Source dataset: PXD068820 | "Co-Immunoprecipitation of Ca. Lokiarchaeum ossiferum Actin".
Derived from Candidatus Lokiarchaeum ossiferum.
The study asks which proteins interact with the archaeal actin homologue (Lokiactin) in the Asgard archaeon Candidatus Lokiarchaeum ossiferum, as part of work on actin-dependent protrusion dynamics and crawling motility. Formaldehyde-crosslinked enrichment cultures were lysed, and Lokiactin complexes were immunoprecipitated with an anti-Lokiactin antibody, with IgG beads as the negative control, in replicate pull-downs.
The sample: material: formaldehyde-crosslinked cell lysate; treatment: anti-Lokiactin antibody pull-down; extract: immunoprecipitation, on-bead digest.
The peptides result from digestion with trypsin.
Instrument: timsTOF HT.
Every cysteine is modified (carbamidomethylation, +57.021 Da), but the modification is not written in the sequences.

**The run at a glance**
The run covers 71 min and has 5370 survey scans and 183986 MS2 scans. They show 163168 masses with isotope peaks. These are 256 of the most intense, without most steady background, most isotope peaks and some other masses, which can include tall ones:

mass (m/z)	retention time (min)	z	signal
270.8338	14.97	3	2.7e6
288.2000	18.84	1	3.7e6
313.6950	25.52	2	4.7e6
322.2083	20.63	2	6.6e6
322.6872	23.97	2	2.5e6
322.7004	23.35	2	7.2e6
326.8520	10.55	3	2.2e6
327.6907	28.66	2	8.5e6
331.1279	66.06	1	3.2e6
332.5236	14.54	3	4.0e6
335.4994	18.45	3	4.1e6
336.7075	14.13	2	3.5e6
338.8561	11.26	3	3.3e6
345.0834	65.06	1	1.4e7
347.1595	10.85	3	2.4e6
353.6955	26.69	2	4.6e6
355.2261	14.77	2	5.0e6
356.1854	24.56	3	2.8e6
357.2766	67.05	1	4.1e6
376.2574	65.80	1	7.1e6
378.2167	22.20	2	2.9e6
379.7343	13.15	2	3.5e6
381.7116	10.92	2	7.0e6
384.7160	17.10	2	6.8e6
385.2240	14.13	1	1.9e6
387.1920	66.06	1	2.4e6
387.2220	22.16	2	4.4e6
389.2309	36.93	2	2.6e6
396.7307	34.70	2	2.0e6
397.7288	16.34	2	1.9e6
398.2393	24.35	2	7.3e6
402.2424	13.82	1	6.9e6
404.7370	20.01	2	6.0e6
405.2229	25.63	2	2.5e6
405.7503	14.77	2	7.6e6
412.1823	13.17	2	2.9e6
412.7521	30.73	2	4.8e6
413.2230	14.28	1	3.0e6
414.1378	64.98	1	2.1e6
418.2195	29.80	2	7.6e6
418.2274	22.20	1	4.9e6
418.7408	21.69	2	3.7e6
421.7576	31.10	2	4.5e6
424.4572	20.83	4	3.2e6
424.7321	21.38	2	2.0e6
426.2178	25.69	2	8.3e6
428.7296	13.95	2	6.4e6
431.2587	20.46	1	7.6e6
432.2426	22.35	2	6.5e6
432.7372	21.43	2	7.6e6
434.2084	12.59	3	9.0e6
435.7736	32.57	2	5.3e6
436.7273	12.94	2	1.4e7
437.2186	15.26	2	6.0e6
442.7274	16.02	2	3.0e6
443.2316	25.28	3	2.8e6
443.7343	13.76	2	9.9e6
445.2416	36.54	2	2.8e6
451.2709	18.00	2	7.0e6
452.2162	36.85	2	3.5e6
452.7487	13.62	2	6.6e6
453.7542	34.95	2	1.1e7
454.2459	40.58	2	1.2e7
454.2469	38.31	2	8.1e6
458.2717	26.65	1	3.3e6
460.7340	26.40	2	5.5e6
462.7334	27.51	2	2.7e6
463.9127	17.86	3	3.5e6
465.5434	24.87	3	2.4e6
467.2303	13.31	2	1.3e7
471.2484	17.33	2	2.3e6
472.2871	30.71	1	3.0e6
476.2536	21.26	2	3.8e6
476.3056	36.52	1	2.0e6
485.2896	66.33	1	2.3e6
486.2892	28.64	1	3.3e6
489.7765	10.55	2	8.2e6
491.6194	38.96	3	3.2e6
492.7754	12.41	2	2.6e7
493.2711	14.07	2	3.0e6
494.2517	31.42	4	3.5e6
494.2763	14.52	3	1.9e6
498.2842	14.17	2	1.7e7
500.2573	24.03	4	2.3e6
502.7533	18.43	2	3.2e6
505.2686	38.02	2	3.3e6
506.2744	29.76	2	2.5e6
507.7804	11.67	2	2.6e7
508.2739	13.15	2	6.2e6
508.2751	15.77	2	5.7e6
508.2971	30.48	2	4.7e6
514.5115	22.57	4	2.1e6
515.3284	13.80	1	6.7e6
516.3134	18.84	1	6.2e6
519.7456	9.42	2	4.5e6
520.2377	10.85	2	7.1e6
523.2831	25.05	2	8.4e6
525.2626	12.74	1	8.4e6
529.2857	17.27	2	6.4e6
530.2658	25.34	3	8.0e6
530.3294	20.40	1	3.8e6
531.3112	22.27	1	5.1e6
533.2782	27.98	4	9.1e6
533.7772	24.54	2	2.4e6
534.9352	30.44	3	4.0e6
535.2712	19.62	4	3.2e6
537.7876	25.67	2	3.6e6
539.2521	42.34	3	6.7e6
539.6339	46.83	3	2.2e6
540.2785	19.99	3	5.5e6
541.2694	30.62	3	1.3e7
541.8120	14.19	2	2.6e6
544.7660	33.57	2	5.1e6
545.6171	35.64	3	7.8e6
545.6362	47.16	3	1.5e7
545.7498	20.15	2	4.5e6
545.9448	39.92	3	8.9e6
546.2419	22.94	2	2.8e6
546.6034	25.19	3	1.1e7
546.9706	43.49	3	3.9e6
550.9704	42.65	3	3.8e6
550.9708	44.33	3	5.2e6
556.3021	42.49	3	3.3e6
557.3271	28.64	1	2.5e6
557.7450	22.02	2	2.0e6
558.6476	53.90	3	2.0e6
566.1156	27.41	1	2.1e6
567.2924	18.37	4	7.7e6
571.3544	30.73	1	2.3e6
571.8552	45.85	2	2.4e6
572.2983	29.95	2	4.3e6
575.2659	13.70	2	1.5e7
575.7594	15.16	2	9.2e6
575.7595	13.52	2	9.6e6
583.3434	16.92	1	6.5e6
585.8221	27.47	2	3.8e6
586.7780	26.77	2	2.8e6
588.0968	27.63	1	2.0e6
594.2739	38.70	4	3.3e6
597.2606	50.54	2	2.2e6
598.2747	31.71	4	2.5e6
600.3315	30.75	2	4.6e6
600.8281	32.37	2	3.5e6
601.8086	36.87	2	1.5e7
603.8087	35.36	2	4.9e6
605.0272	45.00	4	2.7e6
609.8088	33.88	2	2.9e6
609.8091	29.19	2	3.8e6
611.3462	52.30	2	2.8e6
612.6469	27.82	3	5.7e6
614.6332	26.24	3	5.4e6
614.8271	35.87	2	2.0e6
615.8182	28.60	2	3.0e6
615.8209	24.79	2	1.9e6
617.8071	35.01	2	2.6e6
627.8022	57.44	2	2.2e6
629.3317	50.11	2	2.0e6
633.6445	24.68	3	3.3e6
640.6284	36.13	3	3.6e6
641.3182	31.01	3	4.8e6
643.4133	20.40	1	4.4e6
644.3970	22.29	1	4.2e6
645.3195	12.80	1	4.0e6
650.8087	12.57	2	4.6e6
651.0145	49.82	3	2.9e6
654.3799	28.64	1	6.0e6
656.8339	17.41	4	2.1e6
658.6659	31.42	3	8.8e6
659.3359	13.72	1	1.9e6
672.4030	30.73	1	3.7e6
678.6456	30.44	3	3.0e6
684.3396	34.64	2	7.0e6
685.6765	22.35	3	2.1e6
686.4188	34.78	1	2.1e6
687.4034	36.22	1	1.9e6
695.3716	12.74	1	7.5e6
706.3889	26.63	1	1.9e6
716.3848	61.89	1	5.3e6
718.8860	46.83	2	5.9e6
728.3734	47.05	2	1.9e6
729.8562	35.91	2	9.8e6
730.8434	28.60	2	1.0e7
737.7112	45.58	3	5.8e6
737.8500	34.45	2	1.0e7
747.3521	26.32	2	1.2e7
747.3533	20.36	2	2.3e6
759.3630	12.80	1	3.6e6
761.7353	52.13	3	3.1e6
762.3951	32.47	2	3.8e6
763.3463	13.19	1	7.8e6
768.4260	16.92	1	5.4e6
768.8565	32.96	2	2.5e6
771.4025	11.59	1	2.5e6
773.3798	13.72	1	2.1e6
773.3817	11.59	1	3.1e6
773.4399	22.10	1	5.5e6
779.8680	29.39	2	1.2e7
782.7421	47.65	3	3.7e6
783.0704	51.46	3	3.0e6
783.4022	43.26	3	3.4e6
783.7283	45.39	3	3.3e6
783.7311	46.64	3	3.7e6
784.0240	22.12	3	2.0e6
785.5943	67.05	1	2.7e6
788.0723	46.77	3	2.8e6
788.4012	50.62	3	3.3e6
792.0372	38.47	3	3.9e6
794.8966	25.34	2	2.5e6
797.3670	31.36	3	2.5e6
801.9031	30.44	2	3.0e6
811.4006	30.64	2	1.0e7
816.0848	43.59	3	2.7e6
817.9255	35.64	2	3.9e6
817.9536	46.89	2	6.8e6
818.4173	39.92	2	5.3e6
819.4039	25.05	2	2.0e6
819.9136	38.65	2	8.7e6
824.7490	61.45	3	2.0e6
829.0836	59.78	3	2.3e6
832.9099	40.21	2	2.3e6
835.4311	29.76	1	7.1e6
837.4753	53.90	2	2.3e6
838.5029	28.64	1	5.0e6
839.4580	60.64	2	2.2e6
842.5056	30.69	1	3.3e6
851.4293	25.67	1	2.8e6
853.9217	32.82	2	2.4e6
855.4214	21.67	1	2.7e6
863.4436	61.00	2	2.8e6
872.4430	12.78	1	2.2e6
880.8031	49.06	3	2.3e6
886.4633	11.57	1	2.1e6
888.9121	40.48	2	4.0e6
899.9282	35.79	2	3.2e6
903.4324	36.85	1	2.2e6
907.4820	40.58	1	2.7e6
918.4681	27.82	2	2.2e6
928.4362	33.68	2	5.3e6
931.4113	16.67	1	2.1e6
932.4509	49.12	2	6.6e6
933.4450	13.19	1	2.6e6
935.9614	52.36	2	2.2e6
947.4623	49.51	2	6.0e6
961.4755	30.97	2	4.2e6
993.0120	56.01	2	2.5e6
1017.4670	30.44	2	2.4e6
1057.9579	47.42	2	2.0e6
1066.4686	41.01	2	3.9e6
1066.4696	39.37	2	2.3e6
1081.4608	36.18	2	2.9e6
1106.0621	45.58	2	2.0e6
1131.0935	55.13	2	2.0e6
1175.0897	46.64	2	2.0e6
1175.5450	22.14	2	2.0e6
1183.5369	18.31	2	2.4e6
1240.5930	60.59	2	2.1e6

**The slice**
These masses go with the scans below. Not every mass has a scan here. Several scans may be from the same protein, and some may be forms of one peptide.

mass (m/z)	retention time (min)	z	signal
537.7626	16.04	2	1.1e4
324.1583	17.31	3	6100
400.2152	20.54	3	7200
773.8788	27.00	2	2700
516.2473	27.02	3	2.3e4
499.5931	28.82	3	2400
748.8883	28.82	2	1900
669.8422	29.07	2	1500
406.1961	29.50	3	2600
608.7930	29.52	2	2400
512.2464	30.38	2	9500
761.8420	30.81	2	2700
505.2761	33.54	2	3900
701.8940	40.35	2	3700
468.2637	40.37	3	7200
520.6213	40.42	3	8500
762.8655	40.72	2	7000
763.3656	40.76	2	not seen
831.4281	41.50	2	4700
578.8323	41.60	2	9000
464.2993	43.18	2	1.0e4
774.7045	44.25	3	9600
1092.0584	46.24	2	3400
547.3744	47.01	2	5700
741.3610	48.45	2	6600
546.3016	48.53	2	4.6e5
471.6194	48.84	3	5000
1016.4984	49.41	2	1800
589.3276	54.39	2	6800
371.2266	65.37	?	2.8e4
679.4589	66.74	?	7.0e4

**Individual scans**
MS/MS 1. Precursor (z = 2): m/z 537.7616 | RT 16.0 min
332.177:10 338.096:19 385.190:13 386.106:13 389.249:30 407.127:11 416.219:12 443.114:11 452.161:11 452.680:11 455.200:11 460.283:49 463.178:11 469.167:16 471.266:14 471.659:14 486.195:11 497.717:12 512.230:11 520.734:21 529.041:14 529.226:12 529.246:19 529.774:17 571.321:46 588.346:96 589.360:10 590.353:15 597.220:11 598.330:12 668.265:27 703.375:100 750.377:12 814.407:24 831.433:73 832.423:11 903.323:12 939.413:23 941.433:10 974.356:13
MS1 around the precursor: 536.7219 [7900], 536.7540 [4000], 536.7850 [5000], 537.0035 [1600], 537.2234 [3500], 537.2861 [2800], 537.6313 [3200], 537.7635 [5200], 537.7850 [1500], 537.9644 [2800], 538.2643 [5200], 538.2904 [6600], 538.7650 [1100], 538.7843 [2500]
Annotation: {"y3 +LTR": 389.249, "y4 +A": 460.283, "y5 +Q": 588.346, "y6 +D": 703.375, "y7 +Q": 831.433, "y7^2": 416.219, "y5-NH3": 571.321, "y7-NH3": 814.407, "b4-H2O": 469.167, "b5-H2O": 597.220, "b6-H2O": 668.265, "precursor-NH3^2": 529.246, "int NQDQ": 486.195}
Top candidate: ENQDQALTR
Confidence: 99%
Other possibilities: none in contention
From: Ribosome maturation protein SDO1 (NEF87_002552, A0ABY6HV81)

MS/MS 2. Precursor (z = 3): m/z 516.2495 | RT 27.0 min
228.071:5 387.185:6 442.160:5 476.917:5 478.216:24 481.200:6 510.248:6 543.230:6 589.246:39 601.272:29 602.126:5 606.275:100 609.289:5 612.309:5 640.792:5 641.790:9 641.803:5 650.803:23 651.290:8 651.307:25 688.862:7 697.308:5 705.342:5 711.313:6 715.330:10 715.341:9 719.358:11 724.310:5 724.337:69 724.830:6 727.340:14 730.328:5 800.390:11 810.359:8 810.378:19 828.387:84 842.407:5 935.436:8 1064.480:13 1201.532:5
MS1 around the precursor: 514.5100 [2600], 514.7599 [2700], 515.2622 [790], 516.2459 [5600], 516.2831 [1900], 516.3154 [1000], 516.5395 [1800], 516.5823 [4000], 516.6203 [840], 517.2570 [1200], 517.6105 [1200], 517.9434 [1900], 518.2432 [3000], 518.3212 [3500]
Annotation: {"y4": 478.216, "y5 +Q": 606.275, "y6 +I": 719.358, "y8 +DT": 935.436, "y9 +E": 1064.480, "y10 +H": 1201.532, "y10^2": 601.272, "y11^2 +V": 650.803, "y12^2 +F": 724.337, "b5": 612.309, "b6 +D": 727.340, "b7 +T": 828.387, "y5-NH3": 589.246, "y11-H2O^2": 641.803, "y12-H2O^2": 715.330, "b7-H2O": 810.378, "a7": 800.390, "precursor-H2O^3": 510.248, "y11^2 13C": 651.307}
Top candidate: VFVHEDTIQDTDK
Confidence: 99%
Other possibilities: none in contention
From: Ferredoxin-type protein NapF (NEF87_004056, A0ABY6HW74)

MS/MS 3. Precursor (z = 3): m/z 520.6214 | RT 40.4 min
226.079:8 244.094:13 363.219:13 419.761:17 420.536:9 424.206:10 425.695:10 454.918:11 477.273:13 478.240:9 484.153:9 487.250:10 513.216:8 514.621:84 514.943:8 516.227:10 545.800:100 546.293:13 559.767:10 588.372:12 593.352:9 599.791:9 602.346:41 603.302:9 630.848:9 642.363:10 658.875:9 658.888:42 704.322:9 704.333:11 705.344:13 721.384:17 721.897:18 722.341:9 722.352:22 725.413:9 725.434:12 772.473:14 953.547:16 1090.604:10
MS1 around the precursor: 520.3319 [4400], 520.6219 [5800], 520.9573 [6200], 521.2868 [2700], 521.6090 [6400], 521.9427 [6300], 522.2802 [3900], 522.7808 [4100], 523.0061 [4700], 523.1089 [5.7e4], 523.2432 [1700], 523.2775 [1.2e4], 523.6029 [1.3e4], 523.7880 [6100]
Annotation: {"y5": 588.372, "y6 +H": 725.434, "y6^2": 363.219, "y7^2 +I": 419.761, "y8 +D": 953.547, "y8^2": 477.273, "y9 +H": 1090.604, "y9^2": 545.800, "y10^2 +I": 602.346, "y11^2 +L": 658.888, "b2 +EN": 244.094, "b6": 722.352, "y10-H2O^2": 593.352, "b2-H2O": 226.079, "b6-H2O": 704.333, "b8-NH3^2": 478.240, "precursor-H2O^3": 514.621, "precursor-NH3^3": 514.943}
Top candidate: ENLIHDIHVLQTK
Confidence: 99%
Other possibilities: none in contention
From: PAC domain-containing protein (NEF87_002557, A0ABY6HTS4)

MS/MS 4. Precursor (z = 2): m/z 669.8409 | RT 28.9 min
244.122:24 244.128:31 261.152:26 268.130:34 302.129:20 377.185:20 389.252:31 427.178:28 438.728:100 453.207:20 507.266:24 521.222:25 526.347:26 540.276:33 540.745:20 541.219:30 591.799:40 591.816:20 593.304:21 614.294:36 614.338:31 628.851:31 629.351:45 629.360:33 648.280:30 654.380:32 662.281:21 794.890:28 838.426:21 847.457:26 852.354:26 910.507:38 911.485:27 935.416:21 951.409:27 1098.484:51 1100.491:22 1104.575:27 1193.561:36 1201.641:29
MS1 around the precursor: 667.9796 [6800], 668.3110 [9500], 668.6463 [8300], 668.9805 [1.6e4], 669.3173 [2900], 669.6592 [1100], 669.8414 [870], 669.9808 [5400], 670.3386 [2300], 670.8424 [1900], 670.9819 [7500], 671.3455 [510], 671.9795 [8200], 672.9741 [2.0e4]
Annotation: {"y2 +NK": 261.152, "y8": 910.507, "y10 +YQ": 1201.641, "b7": 852.354, "y2-NH3": 244.128}
Top candidate: HYQPNPDILNK
Confidence: 90%
Other possibilities: none in contention
From: DUF354 domain-containing protein (NEF87_003614, A0ABY6HXQ1)

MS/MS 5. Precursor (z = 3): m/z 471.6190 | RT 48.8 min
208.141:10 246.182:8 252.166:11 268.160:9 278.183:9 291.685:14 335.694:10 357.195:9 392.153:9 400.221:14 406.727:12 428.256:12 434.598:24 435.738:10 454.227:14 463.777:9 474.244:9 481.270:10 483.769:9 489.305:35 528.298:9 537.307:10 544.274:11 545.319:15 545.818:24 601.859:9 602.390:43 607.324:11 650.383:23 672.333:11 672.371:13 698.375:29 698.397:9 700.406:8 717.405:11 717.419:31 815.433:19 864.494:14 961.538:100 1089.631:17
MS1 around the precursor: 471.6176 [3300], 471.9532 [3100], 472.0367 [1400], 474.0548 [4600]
Annotation: {"y2 +VK": 246.182, "y5 +ATA": 489.305, "y6 +L": 602.390, "y7 +D": 717.419, "y8 +F": 864.494, "y9 +P": 961.538, "y9^2": 481.270, "y10 +K": 1089.631, "y10^2": 545.319, "y11^2 +I": 601.859, "y12^2 +P": 650.383, "int PFDLA": 544.274}
Top candidate: LPIKPFDLATAVK
Confidence: 99%
Other possibilities: none in contention
From: Ferredoxin-type protein NapF (NEF87_004056, A0ABY6HW74)

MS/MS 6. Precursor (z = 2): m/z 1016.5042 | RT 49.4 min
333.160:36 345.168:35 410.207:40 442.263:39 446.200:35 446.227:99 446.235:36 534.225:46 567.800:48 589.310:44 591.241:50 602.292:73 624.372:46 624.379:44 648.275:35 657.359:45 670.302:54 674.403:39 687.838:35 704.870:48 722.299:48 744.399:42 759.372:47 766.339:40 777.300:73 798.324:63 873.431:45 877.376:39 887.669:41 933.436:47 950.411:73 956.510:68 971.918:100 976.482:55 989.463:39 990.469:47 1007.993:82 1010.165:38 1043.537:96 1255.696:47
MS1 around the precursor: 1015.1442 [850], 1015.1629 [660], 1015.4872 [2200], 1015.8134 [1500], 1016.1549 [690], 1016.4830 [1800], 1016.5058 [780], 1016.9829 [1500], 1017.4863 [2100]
Annotation: {"y4": 446.227, "y9": 956.510, "y10 +S": 1043.537, "y12 +VI": 1255.696, "b3 +NAF": 333.160, "b9": 989.463, "precursor-NH3^2": 1007.993, "b9 13C": 990.469}
Top candidate: NAFEDAEVISNVSPLPSDK
Confidence: 90%
Other possibilities: none in contention
From: Serine/threonine specific protein phosphatases domain-containing protein (NEF87_001325, A0ABY6HNF7)

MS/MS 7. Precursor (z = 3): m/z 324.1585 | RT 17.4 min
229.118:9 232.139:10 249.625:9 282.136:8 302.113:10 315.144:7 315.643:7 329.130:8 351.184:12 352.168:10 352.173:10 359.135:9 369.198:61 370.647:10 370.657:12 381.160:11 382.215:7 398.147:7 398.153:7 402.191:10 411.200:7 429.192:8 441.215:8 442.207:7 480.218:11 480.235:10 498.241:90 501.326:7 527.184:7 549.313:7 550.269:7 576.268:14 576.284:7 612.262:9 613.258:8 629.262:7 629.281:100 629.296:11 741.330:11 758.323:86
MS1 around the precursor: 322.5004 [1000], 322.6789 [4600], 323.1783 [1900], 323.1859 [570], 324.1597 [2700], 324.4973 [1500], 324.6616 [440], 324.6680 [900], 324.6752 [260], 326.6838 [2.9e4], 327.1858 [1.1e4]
Annotation: {"y2 +GR": 232.139, "y3 +H": 369.198, "y4 +E": 498.241, "y4^2": 249.625, "y5 +M": 629.281, "y5^2": 315.144, "y6 +E": 758.323, "y3-NH3": 352.173, "y4-H2O": 480.235, "y6-H2O^2": 370.657, "int VE": 229.118, "int MEH": 398.147}
Top candidate: LVEMEHGR
Confidence: 90%
Other possibilities: none in contention
From: ABC transporter ATP-binding protein (NEF87_004356, A0ABY6HX17)

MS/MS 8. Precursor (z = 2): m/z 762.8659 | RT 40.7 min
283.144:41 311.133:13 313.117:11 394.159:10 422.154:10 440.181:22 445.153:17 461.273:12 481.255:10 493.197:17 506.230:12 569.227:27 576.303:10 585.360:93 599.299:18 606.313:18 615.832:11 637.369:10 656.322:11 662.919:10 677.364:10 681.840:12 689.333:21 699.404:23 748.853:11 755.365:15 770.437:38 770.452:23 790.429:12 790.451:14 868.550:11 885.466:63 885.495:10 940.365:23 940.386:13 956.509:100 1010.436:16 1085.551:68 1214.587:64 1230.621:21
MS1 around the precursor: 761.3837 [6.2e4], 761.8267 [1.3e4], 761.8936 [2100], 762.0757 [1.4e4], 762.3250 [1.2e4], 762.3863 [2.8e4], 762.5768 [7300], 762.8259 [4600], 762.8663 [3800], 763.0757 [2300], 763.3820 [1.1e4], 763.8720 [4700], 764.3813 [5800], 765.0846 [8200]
Annotation: {"y5": 585.360, "y6 +N": 699.404, "y7 +A": 770.437, "y8 +D": 885.466, "y9 +A": 956.509, "y10 +E": 1085.551, "y11 +E": 1214.587, "y12^2 +Y": 689.333, "b3 +FYE": 440.181, "b4 +E": 569.227, "b8": 940.365, "a2": 283.144, "int YEE": 422.154, "int EEAD": 445.153}
Top candidate: FYEEADANPIDIK
Confidence: 99%
Other possibilities: none in contention
From: PAC domain-containing protein (NEF87_002557, A0ABY6HTS4)

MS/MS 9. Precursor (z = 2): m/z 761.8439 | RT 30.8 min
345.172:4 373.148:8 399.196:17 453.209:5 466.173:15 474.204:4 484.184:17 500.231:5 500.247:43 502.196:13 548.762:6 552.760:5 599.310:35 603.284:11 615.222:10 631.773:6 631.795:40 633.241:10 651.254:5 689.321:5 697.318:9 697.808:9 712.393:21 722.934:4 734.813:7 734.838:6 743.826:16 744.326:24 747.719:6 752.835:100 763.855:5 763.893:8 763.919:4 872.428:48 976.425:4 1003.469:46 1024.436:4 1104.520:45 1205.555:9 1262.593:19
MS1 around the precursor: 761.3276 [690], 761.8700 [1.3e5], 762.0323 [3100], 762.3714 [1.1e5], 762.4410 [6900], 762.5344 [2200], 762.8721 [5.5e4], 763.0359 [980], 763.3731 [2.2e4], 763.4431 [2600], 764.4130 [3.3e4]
Annotation: {"y3 +HDK": 399.196, "y4 +T": 500.247, "y5 +V": 599.310, "y6 +I": 712.393, "y7 +C": 872.428, "y8 +M": 1003.469, "y9 +T": 1104.520, "y9^2": 552.760, "y10 +T": 1205.555, "y10^2": 603.284, "y11 +G": 1262.593, "y11^2": 631.795, "y12^2 +M": 697.318, "b6": 651.254, "b5-H2O": 502.196, "b6-H2O": 633.241, "precursor-H2O^2": 752.835, "int VTHD": 453.209}
Top candidate: EMGTTMCIVTHDK
Confidence: 99%
Other possibilities: none in contention
From: ABC transporter ATP-binding protein (NEF87_004356, A0ABY6HX17)

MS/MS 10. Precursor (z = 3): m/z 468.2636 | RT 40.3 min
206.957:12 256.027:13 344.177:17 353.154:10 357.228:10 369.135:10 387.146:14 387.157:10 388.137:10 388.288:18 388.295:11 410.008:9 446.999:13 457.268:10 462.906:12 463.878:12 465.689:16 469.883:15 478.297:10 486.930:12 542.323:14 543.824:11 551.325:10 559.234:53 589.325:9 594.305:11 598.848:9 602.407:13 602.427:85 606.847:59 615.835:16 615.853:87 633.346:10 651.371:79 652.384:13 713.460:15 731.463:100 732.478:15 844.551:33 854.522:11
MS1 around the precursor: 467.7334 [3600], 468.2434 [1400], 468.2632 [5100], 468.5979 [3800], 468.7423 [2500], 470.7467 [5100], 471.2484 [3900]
Annotation: {"y3 +LKK": 388.295, "y5 +TI": 602.427, "y6 +E": 731.463, "y7 +I": 844.551, "y9^2 +EQ": 551.325, "y10^2 +E": 615.853, "y11^2 +A": 651.371, "b5": 559.234, "y6-H2O": 713.460, "y6-H2O^2": 357.228, "y8-NH3^2": 478.297, "y9-H2O^2": 542.323, "y10-H2O^2": 606.847, "int IETI": 457.268}
Top candidate: TAEEQIETILKK
Confidence: 99%
Other possibilities: none in contention
From: Ribosome maturation protein SDO1 (NEF87_002552, A0ABY6HV81)

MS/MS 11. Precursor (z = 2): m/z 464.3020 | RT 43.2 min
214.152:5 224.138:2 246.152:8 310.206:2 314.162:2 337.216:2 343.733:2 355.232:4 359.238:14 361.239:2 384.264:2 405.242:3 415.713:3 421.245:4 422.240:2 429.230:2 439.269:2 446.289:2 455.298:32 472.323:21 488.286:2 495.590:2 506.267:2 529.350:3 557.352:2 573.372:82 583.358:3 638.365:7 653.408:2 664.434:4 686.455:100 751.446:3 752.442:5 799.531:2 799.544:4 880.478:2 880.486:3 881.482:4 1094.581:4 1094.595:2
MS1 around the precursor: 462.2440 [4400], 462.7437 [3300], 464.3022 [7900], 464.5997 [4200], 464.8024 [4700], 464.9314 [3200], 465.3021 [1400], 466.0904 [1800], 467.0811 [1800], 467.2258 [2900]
Annotation: {"y2 +AR": 246.152, "y3 +L": 359.238, "y4 +I": 472.323, "y5 +T": 573.372, "y6 +I": 686.455, "y6^2": 343.733, "y7 +I": 799.544, "b3 +QII": 355.232, "b2-H2O": 224.138, "b6-H2O": 664.434, "a2": 214.152, "precursor-H2O^2": 455.298}
Top candidate: QIITILAR
Confidence: 99%
Other possibilities: none in contention
From: Ribosome maturation protein SDO1 (NEF87_002552, A0ABY6HV81)

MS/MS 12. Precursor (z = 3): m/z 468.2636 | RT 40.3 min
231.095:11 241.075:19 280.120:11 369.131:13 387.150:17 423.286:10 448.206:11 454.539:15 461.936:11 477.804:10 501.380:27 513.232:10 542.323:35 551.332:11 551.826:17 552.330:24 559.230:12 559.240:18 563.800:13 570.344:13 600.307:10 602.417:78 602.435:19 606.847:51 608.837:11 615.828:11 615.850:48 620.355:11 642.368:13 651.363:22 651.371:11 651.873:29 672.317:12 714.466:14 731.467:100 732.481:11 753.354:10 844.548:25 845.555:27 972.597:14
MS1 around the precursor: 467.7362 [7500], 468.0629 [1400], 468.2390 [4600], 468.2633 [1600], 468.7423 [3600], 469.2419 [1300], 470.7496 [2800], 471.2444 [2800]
The same precursor as scan 10 and at about the same time. The peaks in common include that scan's b5, y5, y6, y7, y9^2, y10^2 and y11^2.
Annotation: {"y4": 501.380, "y5 +T": 602.417, "y6 +E": 731.467, "y7 +I": 844.548, "y8 +Q": 972.597, "y9^2 +E": 551.332, "y10^2 +E": 615.850, "y11^2 +A": 651.371, "b5": 559.240, "b6 +I": 672.317, "y8-H2O^2": 477.804, "y9-H2O^2": 542.323, "y10-H2O^2": 606.847, "y11-H2O^2": 642.368, "int ET": 231.095, "int EEQ": 387.150, "y7 13C": 845.555}
Top candidate: TAEEQIETILKK
Confidence: 99%
Other possibilities: none in contention
From: Ribosome maturation protein SDO1 (NEF87_002552, A0ABY6HV81)

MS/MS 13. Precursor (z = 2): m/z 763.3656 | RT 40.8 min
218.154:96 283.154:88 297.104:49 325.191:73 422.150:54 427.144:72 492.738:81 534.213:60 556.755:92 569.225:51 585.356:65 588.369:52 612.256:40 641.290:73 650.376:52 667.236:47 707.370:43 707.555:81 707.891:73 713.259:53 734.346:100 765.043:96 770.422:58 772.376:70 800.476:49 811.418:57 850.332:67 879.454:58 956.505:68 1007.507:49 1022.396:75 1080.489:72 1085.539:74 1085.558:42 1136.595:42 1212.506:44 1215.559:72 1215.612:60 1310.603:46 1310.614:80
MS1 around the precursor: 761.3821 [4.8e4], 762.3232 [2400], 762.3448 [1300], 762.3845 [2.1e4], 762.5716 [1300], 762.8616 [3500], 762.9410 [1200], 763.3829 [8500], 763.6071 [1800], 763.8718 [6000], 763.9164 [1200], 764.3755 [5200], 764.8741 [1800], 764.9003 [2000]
Annotation: {"y5": 585.356, "y9": 956.505, "y10 +E": 1085.539, "b4": 569.225}
Top candidate: FYEEADANPIDIK as its M+1 isotope
Confidence: 70%
Other possibilities: none in contention
From: PAC domain-containing protein (NEF87_002557, A0ABY6HTS4), if the peptide is right

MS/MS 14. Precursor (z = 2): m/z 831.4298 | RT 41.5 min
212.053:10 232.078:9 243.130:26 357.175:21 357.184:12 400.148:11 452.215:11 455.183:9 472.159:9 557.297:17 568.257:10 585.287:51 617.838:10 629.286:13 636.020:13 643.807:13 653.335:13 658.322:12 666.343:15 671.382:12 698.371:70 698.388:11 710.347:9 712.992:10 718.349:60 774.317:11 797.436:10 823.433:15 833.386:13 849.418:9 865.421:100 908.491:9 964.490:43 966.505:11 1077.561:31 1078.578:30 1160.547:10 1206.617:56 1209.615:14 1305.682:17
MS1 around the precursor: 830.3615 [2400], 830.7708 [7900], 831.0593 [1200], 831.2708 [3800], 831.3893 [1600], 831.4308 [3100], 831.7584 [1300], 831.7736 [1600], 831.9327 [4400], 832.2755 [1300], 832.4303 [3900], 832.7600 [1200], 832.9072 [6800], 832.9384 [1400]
Annotation: {"y6": 718.349, "y7 +F": 865.421, "y8 +V": 964.490, "y9 +I": 1077.561, "y10 +E": 1206.617, "y11 +V": 1305.682, "y11^2": 653.335, "b2 +IE": 243.130, "b3 +N": 357.175, "b5 +VE": 585.287, "b6 +I": 698.371, "b7 +V": 797.436, "b5-NH3": 568.257}
Top candidate: IENVEIVFNNQSQK
Confidence: 99%
Other possibilities: none in contention
From: PAC domain-containing protein (NEF87_002557, A0ABY6HTS4)

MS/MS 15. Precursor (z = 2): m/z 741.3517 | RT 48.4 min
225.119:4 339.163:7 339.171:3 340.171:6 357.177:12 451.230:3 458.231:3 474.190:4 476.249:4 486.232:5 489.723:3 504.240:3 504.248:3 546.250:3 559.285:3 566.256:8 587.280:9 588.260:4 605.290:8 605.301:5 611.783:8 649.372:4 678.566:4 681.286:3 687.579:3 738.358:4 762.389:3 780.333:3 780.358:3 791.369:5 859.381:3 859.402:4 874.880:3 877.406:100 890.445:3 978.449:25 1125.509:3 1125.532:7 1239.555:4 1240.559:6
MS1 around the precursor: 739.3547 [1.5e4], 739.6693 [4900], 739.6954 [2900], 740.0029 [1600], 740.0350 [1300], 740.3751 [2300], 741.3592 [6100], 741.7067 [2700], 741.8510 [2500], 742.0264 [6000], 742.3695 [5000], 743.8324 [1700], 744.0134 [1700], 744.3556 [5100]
Annotation: {"y3 +FER": 451.230, "y4 +D": 566.256, "y5 +D": 681.286, "y6 +V": 780.358, "y7 +P": 877.406, "y8 +T": 978.449, "y8^2": 489.723, "y9 +F": 1125.532, "y10 +N": 1239.555, "b3 +ELN": 357.177, "b4 +F": 504.248, "b5 +T": 605.290, "y7-H2O": 859.402, "y10-NH3^2": 611.783, "b2-H2O": 225.119, "b3-H2O": 339.163, "b4-H2O": 486.232, "b5-H2O": 587.280, "b5-NH3": 588.260, "a4": 476.249}
Top candidate: ELNFTPVDDFER
Confidence: 99%
Other possibilities: none in contention
From: Ferredoxin-type protein NapF (NEF87_004056, A0ABY6HW74)

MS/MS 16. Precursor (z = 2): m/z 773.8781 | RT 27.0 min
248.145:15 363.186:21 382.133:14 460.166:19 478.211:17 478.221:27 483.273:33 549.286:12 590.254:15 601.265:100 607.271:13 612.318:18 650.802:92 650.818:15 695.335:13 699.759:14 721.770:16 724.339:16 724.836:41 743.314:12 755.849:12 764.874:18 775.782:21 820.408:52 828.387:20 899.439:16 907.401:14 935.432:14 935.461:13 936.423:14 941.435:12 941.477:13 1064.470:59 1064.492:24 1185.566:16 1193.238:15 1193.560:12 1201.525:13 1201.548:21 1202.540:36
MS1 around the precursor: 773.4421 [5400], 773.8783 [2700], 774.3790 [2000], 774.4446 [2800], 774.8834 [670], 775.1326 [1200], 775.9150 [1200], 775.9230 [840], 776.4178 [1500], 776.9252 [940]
Same neutral mass as scan 2, in a different charge state and at about the same time. Recurring here: scan 2's b7, y4, y8, y9, y10, y10^2, y11^2 and y12^2.
Annotation: {"y3 +TDK": 363.186, "y4 +D": 478.211, "y7 +TIQ": 820.408, "y8 +D": 935.432, "y9 +E": 1064.470, "y10 +H": 1201.525, "y10^2": 601.265, "y11^2 +V": 650.802, "y12^2 +F": 724.339, "b4": 483.273, "b5 +E": 612.318, "b7 +DT": 828.387, "b8 +I": 941.477, "precursor-H2O^2": 764.874, "int HED": 382.133, "int QDTD": 460.166}
Top candidate: VFVHEDTIQDTDK
Confidence: 99%
Other possibilities: none in contention
From: Ferredoxin-type protein NapF (NEF87_004056, A0ABY6HW74)

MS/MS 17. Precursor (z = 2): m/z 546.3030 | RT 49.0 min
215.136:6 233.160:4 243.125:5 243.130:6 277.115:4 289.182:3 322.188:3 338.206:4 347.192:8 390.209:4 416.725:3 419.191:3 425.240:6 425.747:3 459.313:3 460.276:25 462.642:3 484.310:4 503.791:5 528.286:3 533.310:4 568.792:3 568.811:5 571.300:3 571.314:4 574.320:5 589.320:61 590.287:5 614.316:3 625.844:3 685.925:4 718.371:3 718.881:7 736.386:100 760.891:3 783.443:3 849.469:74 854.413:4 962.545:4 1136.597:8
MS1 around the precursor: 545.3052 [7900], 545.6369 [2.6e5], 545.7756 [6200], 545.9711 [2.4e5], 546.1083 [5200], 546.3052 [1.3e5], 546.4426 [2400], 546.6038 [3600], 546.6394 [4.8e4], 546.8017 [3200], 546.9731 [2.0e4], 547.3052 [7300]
Annotation: {"y3 +AEK": 347.192, "y4 +L": 460.276, "y5 +E": 589.320, "y6 +F": 736.386, "y7 +L": 849.469, "y7^2": 425.240, "y8 +I": 962.545, "b2 +EI": 243.130, "y5-H2O": 571.314, "y6-H2O": 718.371, "y7-NH3^2": 416.725, "b3-H2O": 338.206, "b5-H2O": 614.316, "a2": 215.136}
Top candidate: EILFELAEK
Confidence: 99%
Other possibilities: none in contention
From: Ferredoxin-type protein NapF (NEF87_004056, A0ABY6HW74)

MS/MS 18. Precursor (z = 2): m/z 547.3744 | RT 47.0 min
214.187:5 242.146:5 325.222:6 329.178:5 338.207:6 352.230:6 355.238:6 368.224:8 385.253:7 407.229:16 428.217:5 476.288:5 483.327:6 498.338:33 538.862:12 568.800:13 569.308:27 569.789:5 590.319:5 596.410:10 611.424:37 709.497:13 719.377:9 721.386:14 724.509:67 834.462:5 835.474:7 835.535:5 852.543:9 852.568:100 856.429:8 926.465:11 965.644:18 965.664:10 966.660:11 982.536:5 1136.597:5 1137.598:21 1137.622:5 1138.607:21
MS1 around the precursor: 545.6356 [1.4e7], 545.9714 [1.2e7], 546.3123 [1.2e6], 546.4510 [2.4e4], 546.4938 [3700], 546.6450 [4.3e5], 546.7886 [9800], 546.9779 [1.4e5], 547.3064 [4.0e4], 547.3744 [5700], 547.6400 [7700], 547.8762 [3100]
Annotation: {"y3 +PIR": 385.253, "y4 +I": 498.338, "y5 +I": 611.424, "y6 +L": 724.509, "y7 +Q": 852.568, "y8 +I": 965.644, "b4": 483.327, "b5 +I": 596.410, "b6 +I": 709.497, "y3-NH3": 368.224, "y7-NH3": 835.535, "b3-H2O": 352.230, "precursor-NH3^2": 538.862}
Top candidate: KIQLIIPIR
Confidence: 99%
Other possibilities: none in contention
From: Ribosome maturation protein SDO1 (NEF87_002552, A0ABY6HV81)

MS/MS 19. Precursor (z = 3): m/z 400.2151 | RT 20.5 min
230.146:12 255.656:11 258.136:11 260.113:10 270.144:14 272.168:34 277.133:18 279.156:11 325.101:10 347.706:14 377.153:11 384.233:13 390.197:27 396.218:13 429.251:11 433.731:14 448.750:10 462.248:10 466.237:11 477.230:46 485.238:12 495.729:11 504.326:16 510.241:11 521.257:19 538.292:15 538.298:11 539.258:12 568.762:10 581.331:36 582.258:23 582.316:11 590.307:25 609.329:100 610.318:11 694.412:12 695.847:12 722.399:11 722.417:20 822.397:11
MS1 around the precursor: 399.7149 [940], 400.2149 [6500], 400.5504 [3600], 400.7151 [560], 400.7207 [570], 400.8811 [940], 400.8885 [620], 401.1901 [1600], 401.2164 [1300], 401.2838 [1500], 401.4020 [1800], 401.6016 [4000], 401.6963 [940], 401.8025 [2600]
Annotation: {"y4": 390.197, "y5 +S": 477.230, "y6 +L": 590.307, "y8^3 +FA": 270.144, "b4": 538.292, "b5 +A": 609.329, "b6 +L": 722.417, "b8^2 +SG": 433.731, "b9^2 +G": 462.248, "b4-NH3": 521.257, "b7-H2O^2": 396.218, "a5": 581.331, "a6": 694.412, "int PFAL": 429.251}
Top candidate: HRPFALSGGEK
Confidence: 99%
Other possibilities: none in contention
From: Vitamin B12 import ATP-binding protein BtuD (NEF87_000119, A0ABY6HMN1)

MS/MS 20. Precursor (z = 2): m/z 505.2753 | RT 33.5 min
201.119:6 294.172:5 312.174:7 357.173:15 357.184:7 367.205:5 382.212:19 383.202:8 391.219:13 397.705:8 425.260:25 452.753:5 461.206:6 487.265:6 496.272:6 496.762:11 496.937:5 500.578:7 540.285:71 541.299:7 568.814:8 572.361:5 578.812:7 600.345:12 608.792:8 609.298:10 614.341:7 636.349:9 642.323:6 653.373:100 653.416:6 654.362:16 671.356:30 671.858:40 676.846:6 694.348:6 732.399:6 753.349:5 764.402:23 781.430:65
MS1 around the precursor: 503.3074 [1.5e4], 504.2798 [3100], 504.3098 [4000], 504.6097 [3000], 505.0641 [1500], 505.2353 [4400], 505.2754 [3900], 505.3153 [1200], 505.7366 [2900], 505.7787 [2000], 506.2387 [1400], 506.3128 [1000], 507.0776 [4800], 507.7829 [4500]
Annotation: {"y2 +HR": 312.174, "y3 +L": 425.260, "y4 +D": 540.285, "y5 +I": 653.373, "y6 +Q": 781.430, "y6^2": 391.219, "b3 +DLQ": 357.173, "y5-NH3": 636.349, "y6-NH3": 764.402, "y6-H2O^2": 382.212, "a2": 201.119, "precursor-H2O^2": 496.272, "precursor-NH3^2": 496.762}
Top candidate: DLQIDLHR
Confidence: 99%
Other possibilities: none in contention
From: Roadblock/LAMTOR2 domain-containing protein (NEF87_002744, A0ABY6HV72)

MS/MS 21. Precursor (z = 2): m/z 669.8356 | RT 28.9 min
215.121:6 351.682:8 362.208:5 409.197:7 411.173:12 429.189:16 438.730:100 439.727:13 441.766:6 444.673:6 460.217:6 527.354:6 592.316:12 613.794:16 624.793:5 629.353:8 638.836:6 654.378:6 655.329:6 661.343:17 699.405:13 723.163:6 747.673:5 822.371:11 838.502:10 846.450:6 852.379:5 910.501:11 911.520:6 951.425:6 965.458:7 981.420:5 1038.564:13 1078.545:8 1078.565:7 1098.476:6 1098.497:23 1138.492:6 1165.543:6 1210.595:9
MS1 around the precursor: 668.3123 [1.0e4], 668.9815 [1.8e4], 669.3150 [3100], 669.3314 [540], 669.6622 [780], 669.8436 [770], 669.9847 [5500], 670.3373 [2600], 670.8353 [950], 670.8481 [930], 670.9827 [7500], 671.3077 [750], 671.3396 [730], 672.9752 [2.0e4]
Annotation: {"y6": 699.405, "y8 +PN": 910.501, "y9 +Q": 1038.564, "b3 +HYQ": 429.189, "b7": 852.379, "b8 +I": 965.458, "b9 +L": 1078.545, "y10-H2O^2": 592.316, "b3-H2O": 411.173, "precursor-NH3^2": 661.343}
Top candidate: HYQPNPDILNK
Confidence: 90%
Other possibilities: none in contention
From: DUF354 domain-containing protein (NEF87_003614, A0ABY6HXQ1)

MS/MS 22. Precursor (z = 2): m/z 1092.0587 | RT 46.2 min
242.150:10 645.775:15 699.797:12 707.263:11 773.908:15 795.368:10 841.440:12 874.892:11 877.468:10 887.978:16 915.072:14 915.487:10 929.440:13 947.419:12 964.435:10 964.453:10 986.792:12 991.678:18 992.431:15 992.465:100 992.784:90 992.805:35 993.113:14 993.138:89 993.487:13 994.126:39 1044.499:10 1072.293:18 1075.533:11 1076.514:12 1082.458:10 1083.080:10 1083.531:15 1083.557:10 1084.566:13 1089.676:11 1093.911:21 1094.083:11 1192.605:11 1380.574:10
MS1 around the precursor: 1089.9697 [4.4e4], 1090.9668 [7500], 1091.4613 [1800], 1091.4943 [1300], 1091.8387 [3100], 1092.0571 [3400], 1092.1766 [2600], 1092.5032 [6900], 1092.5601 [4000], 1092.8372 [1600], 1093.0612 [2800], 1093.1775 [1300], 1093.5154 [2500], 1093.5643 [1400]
Annotation: {"y7": 795.368, "b2 +QL": 242.150, "b8": 841.440, "b10-NH3": 1044.499, "precursor-NH3^2": 1083.531}
Top candidate: QLVVTGENGYTIITTTEESK
Confidence: 60%
Other possibilities: none in contention
From: Roadblock/LAMTOR2 domain-containing protein (NEF87_002744, A0ABY6HV72), if the peptide is right

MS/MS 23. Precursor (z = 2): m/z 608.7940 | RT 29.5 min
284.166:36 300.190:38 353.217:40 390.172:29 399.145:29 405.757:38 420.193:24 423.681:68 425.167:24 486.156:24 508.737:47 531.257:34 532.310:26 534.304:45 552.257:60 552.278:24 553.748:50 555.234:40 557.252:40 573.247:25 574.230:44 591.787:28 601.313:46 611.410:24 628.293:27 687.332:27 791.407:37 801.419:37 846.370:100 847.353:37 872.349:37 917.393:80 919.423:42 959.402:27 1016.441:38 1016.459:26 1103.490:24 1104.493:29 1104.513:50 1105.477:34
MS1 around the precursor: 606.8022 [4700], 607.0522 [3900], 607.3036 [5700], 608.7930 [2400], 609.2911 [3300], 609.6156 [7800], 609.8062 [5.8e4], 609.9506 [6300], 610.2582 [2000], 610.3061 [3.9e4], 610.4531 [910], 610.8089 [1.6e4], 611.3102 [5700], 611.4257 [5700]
Annotation: {"y2 +HK": 284.166, "y4 +EC": 573.247, "y6^2 +CL": 423.681, "y7 +A": 917.393, "y8 +V": 1016.459, "y8^2": 508.737, "y9 +S": 1103.490, "y9^2": 552.257, "b3 +ISV": 300.190, "b5 +AC": 531.257, "y4-H2O": 555.234, "b4-H2O": 353.217, "y9 13C": 1104.493}
Top candidate: ISVACLECHK
Confidence: 99%
Other possibilities: none in contention
From: Vitamin B12 import ATP-binding protein BtuD (NEF87_000119, A0ABY6HMN1)

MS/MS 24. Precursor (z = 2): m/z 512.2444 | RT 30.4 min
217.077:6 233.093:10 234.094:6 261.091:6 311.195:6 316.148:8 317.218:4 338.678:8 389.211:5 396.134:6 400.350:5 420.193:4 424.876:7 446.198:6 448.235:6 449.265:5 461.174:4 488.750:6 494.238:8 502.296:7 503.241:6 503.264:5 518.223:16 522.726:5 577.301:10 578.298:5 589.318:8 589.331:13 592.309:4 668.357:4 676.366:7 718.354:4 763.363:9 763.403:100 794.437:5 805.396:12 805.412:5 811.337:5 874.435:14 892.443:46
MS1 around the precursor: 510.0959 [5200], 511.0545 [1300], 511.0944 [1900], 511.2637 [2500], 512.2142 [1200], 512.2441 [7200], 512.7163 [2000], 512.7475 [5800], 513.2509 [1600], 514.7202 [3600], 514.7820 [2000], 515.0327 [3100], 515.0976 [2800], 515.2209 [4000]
Annotation: {"y3 +AVK": 317.218, "y5 +EM": 577.301, "y6 +V": 676.366, "y7 +S": 763.403, "y8 +E": 892.443, "b2 +ME": 261.091, "y8-H2O": 874.435, "a2": 233.093, "precursor-H2O^2": 503.241, "int ESV": 316.148}
Top candidate: MESVEMAVK
Confidence: 99%
Other possibilities: none in contention
From: Ribosome maturation protein SDO1 (NEF87_002552, A0ABY6HV81)

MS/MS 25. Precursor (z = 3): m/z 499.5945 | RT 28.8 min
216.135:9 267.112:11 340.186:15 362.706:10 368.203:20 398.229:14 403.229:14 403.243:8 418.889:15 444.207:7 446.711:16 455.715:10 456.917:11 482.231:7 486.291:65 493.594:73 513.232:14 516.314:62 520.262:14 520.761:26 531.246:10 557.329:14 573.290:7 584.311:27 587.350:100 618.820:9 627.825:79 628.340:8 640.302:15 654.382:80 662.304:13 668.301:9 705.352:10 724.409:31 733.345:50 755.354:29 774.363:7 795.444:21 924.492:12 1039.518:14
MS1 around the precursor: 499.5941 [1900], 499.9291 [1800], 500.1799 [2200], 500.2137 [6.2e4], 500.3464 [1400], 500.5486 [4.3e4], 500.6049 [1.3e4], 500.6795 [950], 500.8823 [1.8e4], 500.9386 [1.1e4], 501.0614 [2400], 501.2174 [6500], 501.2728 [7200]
Annotation: {"y3 +LDR": 403.229, "y4 +I": 516.314, "y5 +A": 587.350, "y6 +H": 724.409, "y6^2": 362.706, "y7 +A": 795.444, "y7^2": 398.229, "y8 +E": 924.492, "y9 +D": 1039.518, "y9^2": 520.262, "y10^2 +K": 584.311, "y11^2 +S": 627.825, "y11^3": 418.889, "b5": 573.290, "b8^2 +EAH": 455.715, "y11-H2O^2": 618.820, "b7-H2O": 755.354, "b8-H2O^2": 446.711, "b9-H2O^2": 482.231, "precursor-H2O^3": 493.594, "int SK": 216.135, "int KDEA": 444.207}
Top candidate: EISKDEAHAILDR
Confidence: 99%
Other possibilities: none in contention
From: Ferredoxin-type protein NapF (NEF87_004056, A0ABY6HW74)

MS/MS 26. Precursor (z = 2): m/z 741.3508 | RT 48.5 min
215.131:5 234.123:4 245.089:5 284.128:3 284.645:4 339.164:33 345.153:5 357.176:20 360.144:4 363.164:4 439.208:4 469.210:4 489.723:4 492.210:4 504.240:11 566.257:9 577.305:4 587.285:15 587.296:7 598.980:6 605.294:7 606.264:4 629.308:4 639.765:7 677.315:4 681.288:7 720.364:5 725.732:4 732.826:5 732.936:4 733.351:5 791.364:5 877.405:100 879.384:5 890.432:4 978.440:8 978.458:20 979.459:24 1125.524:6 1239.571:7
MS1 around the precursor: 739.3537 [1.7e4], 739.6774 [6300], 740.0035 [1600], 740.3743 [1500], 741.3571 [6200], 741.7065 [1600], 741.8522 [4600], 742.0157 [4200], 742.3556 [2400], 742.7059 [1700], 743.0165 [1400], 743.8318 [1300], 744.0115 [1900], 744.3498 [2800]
The same precursor as scan 15 and at about the same time. The peaks in common include scan 15's b5, y4, y5, y7, y8, y8^2, y9 and y10.
Annotation: {"y4": 566.257, "y5 +D": 681.288, "y7 +PV": 877.405, "y7^2": 439.208, "y8 +T": 978.458, "y8^2": 489.723, "y9 +F": 1125.524, "y10 +N": 1239.571, "b3 +ELN": 357.176, "b4 +F": 504.240, "b5 +T": 605.294, "b3-H2O": 339.164, "b5-H2O": 587.285, "precursor-NH3^2": 732.826, "int NFT": 363.164, "y8 13C": 979.459}
Top candidate: ELNFTPVDDFER
Confidence: 99%
Other possibilities: none in contention
From: Ferredoxin-type protein NapF (NEF87_004056, A0ABY6HW74)

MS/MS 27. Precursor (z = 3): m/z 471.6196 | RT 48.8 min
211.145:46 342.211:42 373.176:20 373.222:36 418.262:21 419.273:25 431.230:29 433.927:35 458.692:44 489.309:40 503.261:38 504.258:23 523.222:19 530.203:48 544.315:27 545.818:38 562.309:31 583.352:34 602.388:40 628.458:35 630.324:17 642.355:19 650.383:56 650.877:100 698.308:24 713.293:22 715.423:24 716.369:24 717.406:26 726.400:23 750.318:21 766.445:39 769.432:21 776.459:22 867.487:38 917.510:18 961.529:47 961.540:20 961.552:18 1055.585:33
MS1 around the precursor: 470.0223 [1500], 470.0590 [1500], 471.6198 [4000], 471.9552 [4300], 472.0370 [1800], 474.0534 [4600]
Same precursor as scan 5 and at about the same time. The peaks in common include that scan's y5, y6, y7, y9 and y12^2.
Annotation: {"y4": 418.262, "y5 +A": 489.309, "y6 +L": 602.388, "y7 +D": 717.406, "y9 +PF": 961.540, "y12^2 +PIK": 650.383, "y12^3": 433.927, "b2 +LP": 211.145}
Top candidate: LPIKPFDLATAVK
Confidence: 99%
Other possibilities: none in contention
From: Ferredoxin-type protein NapF (NEF87_004056, A0ABY6HW74)

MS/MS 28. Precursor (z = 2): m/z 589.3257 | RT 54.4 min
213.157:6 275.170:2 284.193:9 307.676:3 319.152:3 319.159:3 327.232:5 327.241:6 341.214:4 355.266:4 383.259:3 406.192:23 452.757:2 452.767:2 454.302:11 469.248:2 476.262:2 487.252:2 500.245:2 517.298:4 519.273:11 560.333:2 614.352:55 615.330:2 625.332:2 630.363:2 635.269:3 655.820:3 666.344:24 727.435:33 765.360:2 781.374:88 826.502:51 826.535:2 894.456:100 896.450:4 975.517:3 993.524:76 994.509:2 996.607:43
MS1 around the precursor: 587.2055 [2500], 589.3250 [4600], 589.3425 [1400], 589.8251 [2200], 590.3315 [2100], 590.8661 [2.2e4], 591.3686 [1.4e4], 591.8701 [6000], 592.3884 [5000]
Annotation: {"y3 +GDK": 319.159, "y4 +S": 406.192, "y5 +I": 519.273, "y6 +F": 666.344, "y7 +D": 781.374, "y8 +L": 894.456, "y9 +V": 993.524, "b3 +ALV": 284.193, "y9-H2O": 975.517, "int LV": 213.157}
Top candidate: ALVLDFISGDK
Confidence: 99%
Other possibilities: none in contention
From: Ferredoxin-type protein NapF (NEF87_004056, A0ABY6HW74)

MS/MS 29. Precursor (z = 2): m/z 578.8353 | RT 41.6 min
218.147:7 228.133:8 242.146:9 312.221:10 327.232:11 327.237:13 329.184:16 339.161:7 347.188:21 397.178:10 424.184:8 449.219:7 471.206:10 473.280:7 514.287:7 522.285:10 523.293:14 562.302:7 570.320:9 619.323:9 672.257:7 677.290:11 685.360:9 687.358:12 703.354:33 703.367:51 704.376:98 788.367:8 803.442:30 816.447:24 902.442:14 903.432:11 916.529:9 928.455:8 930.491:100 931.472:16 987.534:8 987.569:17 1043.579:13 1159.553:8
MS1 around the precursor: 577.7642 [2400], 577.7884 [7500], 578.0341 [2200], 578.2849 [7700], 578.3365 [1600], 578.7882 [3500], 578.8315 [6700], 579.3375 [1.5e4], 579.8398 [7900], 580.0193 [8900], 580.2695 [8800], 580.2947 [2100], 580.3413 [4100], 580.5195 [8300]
Annotation: {"y2 +AK": 218.147, "y3 +E": 347.188, "y6 +ENI": 703.367, "y7 +I": 816.447, "y8 +N": 930.491, "y9 +L": 1043.579, "y9^2": 522.285, "y3-H2O": 329.184, "y6-H2O": 685.360, "precursor-NH3^2": 570.320}
Top candidate: ILNIENIEAK
Confidence: 99%
Other possibilities: none in contention
From: Phosphoglycolate phosphatase (NEF87_001417, A0ABY6HQG2)
Probable second peptide in the scan: VAALVPMTTVR, charge 2, m/z 579.34; its peaks: y6 704.376, y7 803.442, y8 916.529, y9 987.569

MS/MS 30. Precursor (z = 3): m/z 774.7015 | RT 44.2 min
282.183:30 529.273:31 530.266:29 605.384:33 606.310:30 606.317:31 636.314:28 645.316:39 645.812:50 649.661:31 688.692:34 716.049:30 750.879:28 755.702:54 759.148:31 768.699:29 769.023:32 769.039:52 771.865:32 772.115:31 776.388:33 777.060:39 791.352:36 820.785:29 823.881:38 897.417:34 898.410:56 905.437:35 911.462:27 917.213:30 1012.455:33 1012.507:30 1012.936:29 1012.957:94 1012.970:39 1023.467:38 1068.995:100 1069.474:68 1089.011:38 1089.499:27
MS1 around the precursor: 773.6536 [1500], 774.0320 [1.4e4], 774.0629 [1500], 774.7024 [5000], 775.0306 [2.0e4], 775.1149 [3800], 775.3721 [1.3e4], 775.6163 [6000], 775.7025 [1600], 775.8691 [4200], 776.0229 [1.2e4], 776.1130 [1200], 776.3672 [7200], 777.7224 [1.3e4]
Annotation: {"y8": 911.462, "y9 +T": 1012.507, "y11^2 +NY": 645.316, "y14^2 +DLE": 823.881, "y15^2 +F": 897.417, "y17^2 +DD": 1012.455, "y18^2 +L": 1068.995, "b7": 791.352, "y11-H2O^2": 636.314, "b3-NH3": 282.183, "precursor-H2O^3": 768.699, "precursor-NH3^3": 769.023, "y11^2 13C": 645.812, "precursor-H2O^3 13C": 769.039}
Top candidate: GKLDDFDLENYTHPELSSNK
Confidence: 90%
Other possibilities: none in contention
From: Ferredoxin-type protein NapF (NEF87_004056, A0ABY6HW74)

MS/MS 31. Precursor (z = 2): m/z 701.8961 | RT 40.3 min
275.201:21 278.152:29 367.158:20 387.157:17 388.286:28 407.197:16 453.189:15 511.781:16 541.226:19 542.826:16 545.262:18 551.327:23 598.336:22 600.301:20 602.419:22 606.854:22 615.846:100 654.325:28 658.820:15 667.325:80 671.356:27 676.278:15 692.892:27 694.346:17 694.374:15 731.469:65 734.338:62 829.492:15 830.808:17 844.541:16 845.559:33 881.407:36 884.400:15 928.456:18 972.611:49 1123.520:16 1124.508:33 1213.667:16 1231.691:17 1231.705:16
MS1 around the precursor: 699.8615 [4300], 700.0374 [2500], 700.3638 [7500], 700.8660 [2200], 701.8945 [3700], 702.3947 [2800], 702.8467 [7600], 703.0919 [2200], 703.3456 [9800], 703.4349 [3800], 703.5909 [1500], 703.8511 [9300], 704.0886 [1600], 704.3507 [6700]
Same neutral mass as scan 10, in a different charge state and at about the same time. Recurring here: that scan's y3, y5, y6, y7, y9^2 and y10^2.
Annotation: {"y2 +KK": 275.201, "y3 +L": 388.286, "y5 +TI": 602.419, "y6 +E": 731.469, "y7 +I": 844.541, "y8 +Q": 972.611, "y9^2 +E": 551.327, "y10^2 +E": 615.846, "y10-NH3": 1213.667, "y10-H2O^2": 606.854, "b5-H2O": 541.226, "b8-H2O": 884.400, "precursor-H2O^2": 692.892}
Top candidate: TAEEQIETILKK
Confidence: 99%
Other possibilities: none in contention
From: Ribosome maturation protein SDO1 (NEF87_002552, A0ABY6HV81)

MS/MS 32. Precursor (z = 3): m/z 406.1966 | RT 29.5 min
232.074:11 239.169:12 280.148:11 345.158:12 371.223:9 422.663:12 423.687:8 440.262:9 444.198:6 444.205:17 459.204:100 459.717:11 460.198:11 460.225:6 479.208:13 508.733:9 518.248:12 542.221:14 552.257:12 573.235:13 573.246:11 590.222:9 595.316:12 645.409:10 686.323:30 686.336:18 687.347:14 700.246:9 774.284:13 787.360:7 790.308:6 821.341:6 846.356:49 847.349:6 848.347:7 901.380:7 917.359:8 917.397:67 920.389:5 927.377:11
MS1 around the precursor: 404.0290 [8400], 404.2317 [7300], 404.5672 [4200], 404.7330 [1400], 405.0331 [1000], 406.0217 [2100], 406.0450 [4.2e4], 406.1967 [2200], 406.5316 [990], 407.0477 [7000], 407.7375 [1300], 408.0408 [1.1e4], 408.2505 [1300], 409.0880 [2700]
The same neutral mass as scan 23, at another charge and at about the same time. Shared peaks include scan 23's y4, y6^2, y7, y8^2 and y9^2.
Annotation: {"y3 +CHK": 444.205, "y4 +E": 573.246, "y5 +L": 686.323, "y6 +C": 846.356, "y6^2": 423.687, "y7 +A": 917.397, "y7^2": 459.204, "y8^2 +V": 508.733, "y9^2 +S": 552.257, "b4": 371.223, "int AC": 232.074, "int ACL": 345.158}
Top candidate: ISVACLECHK
Confidence: 99%
Other possibilities: none in contention
From: Vitamin B12 import ATP-binding protein BtuD (NEF87_000119, A0ABY6HMN1)

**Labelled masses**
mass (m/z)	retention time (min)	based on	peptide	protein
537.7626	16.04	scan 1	ENQDQALTR	Ribosome maturation protein SDO1 (A0ABY6HV81)
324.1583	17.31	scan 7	LVEMEHGR	ABC transporter ATP-binding protein (A0ABY6HX17)
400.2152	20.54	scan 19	HRPFALSGGEK	Vitamin B12 import ATP-binding protein BtuD (A0ABY6HMN1)
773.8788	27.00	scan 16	VFVHEDTIQDTDK	Ferredoxin-type protein NapF (A0ABY6HW74)
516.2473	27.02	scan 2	VFVHEDTIQDTDK	Ferredoxin-type protein NapF (A0ABY6HW74)
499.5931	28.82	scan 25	EISKDEAHAILDR	Ferredoxin-type protein NapF (A0ABY6HW74)
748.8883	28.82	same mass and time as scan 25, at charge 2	EISKDEAHAILDR	Ferredoxin-type protein NapF (A0ABY6HW74)
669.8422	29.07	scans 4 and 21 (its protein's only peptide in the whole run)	HYQPNPDILNK	DUF354 domain-containing protein (A0ABY6HXQ1) (rests on one peptide)
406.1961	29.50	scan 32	ISVACLECHK	Vitamin B12 import ATP-binding protein BtuD (A0ABY6HMN1)
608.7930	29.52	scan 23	ISVACLECHK	Vitamin B12 import ATP-binding protein BtuD (A0ABY6HMN1)
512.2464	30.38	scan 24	MESVEMAVK	Ribosome maturation protein SDO1 (A0ABY6HV81)
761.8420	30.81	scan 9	EMGTTMCIVTHDK	ABC transporter ATP-binding protein (A0ABY6HX17)
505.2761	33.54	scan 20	DLQIDLHR	Roadblock/LAMTOR2 domain-containing protein (A0ABY6HV72)
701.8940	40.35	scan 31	TAEEQIETILKK	Ribosome maturation protein SDO1 (A0ABY6HV81)
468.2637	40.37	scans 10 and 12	TAEEQIETILKK	Ribosome maturation protein SDO1 (A0ABY6HV81)
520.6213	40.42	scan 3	ENLIHDIHVLQTK	PAC domain-containing protein (A0ABY6HTS4)
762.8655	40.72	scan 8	FYEEADANPIDIK	PAC domain-containing protein (A0ABY6HTS4)
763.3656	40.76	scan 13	FYEEADANPIDIK as its M+1 isotope (uncertain)	PAC domain-containing protein (A0ABY6HTS4), if the peptide is right
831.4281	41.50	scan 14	IENVEIVFNNQSQK	PAC domain-containing protein (A0ABY6HTS4)
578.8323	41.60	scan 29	ILNIENIEAK	Phosphoglycolate phosphatase (A0ABY6HQG2)
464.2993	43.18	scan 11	QIITILAR	Ribosome maturation protein SDO1 (A0ABY6HV81)
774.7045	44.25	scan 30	GKLDDFDLENYTHPELSSNK	Ferredoxin-type protein NapF (A0ABY6HW74)
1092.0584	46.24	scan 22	QLVVTGENGYTIITTTEESK (uncertain)	Roadblock/LAMTOR2 domain-containing protein (A0ABY6HV72), if the peptide is right
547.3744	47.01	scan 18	KIQLIIPIR	Ribosome maturation protein SDO1 (A0ABY6HV81)
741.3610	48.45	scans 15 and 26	ELNFTPVDDFER	Ferredoxin-type protein NapF (A0ABY6HW74)
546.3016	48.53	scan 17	EILFELAEK	Ferredoxin-type protein NapF (A0ABY6HW74)
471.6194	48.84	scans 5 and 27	LPIKPFDLATAVK	Ferredoxin-type protein NapF (A0ABY6HW74)
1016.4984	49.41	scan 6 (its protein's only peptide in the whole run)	NAFEDAEVISNVSPLPSDK	Serine/threonine specific protein phosphatases domain-containing protein (A0ABY6HNF7) (rests on one peptide)
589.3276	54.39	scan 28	ALVLDFISGDK	Ferredoxin-type protein NapF (A0ABY6HW74)
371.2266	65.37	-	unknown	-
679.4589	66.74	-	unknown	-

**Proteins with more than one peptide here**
- Scans 1, 10, 11, 12, 18, 24 and 31: 5 peptides of Ribosome maturation protein SDO1 (NEF87_002552, A0ABY6HV81). These scans cover residues 52-60, 134-141 and 173-201 of its 264 residues.
- Scans 2, 5, 15, 16, 17, 25, 26, 27, 28 and 30: 7 peptides of Ferredoxin-type protein NapF (NEF87_004056, A0ABY6HW74). These scans cover residues 47-59, 70-89, 146-158, 220-232, 344-355 and 422-441 of its 443 residues.
- Scans 3, 8 and 14: 3 peptides of PAC domain-containing protein (NEF87_002557, A0ABY6HTS4). These scans cover residues 10-22, 69-81 and 373-386 of its 417 residues. Scan 13 may belong here too.
- Scans 7 and 9: 2 peptides of ABC transporter ATP-binding protein (NEF87_004356, A0ABY6HX17). These scans cover residues 194-206 and 215-222 of its 226 residues.
- Scans 19, 23 and 32: 2 peptides of Vitamin B12 import ATP-binding protein BtuD (NEF87_000119, A0ABY6HMN1). These scans cover residues 153-163 and 319-328 of its 347 residues.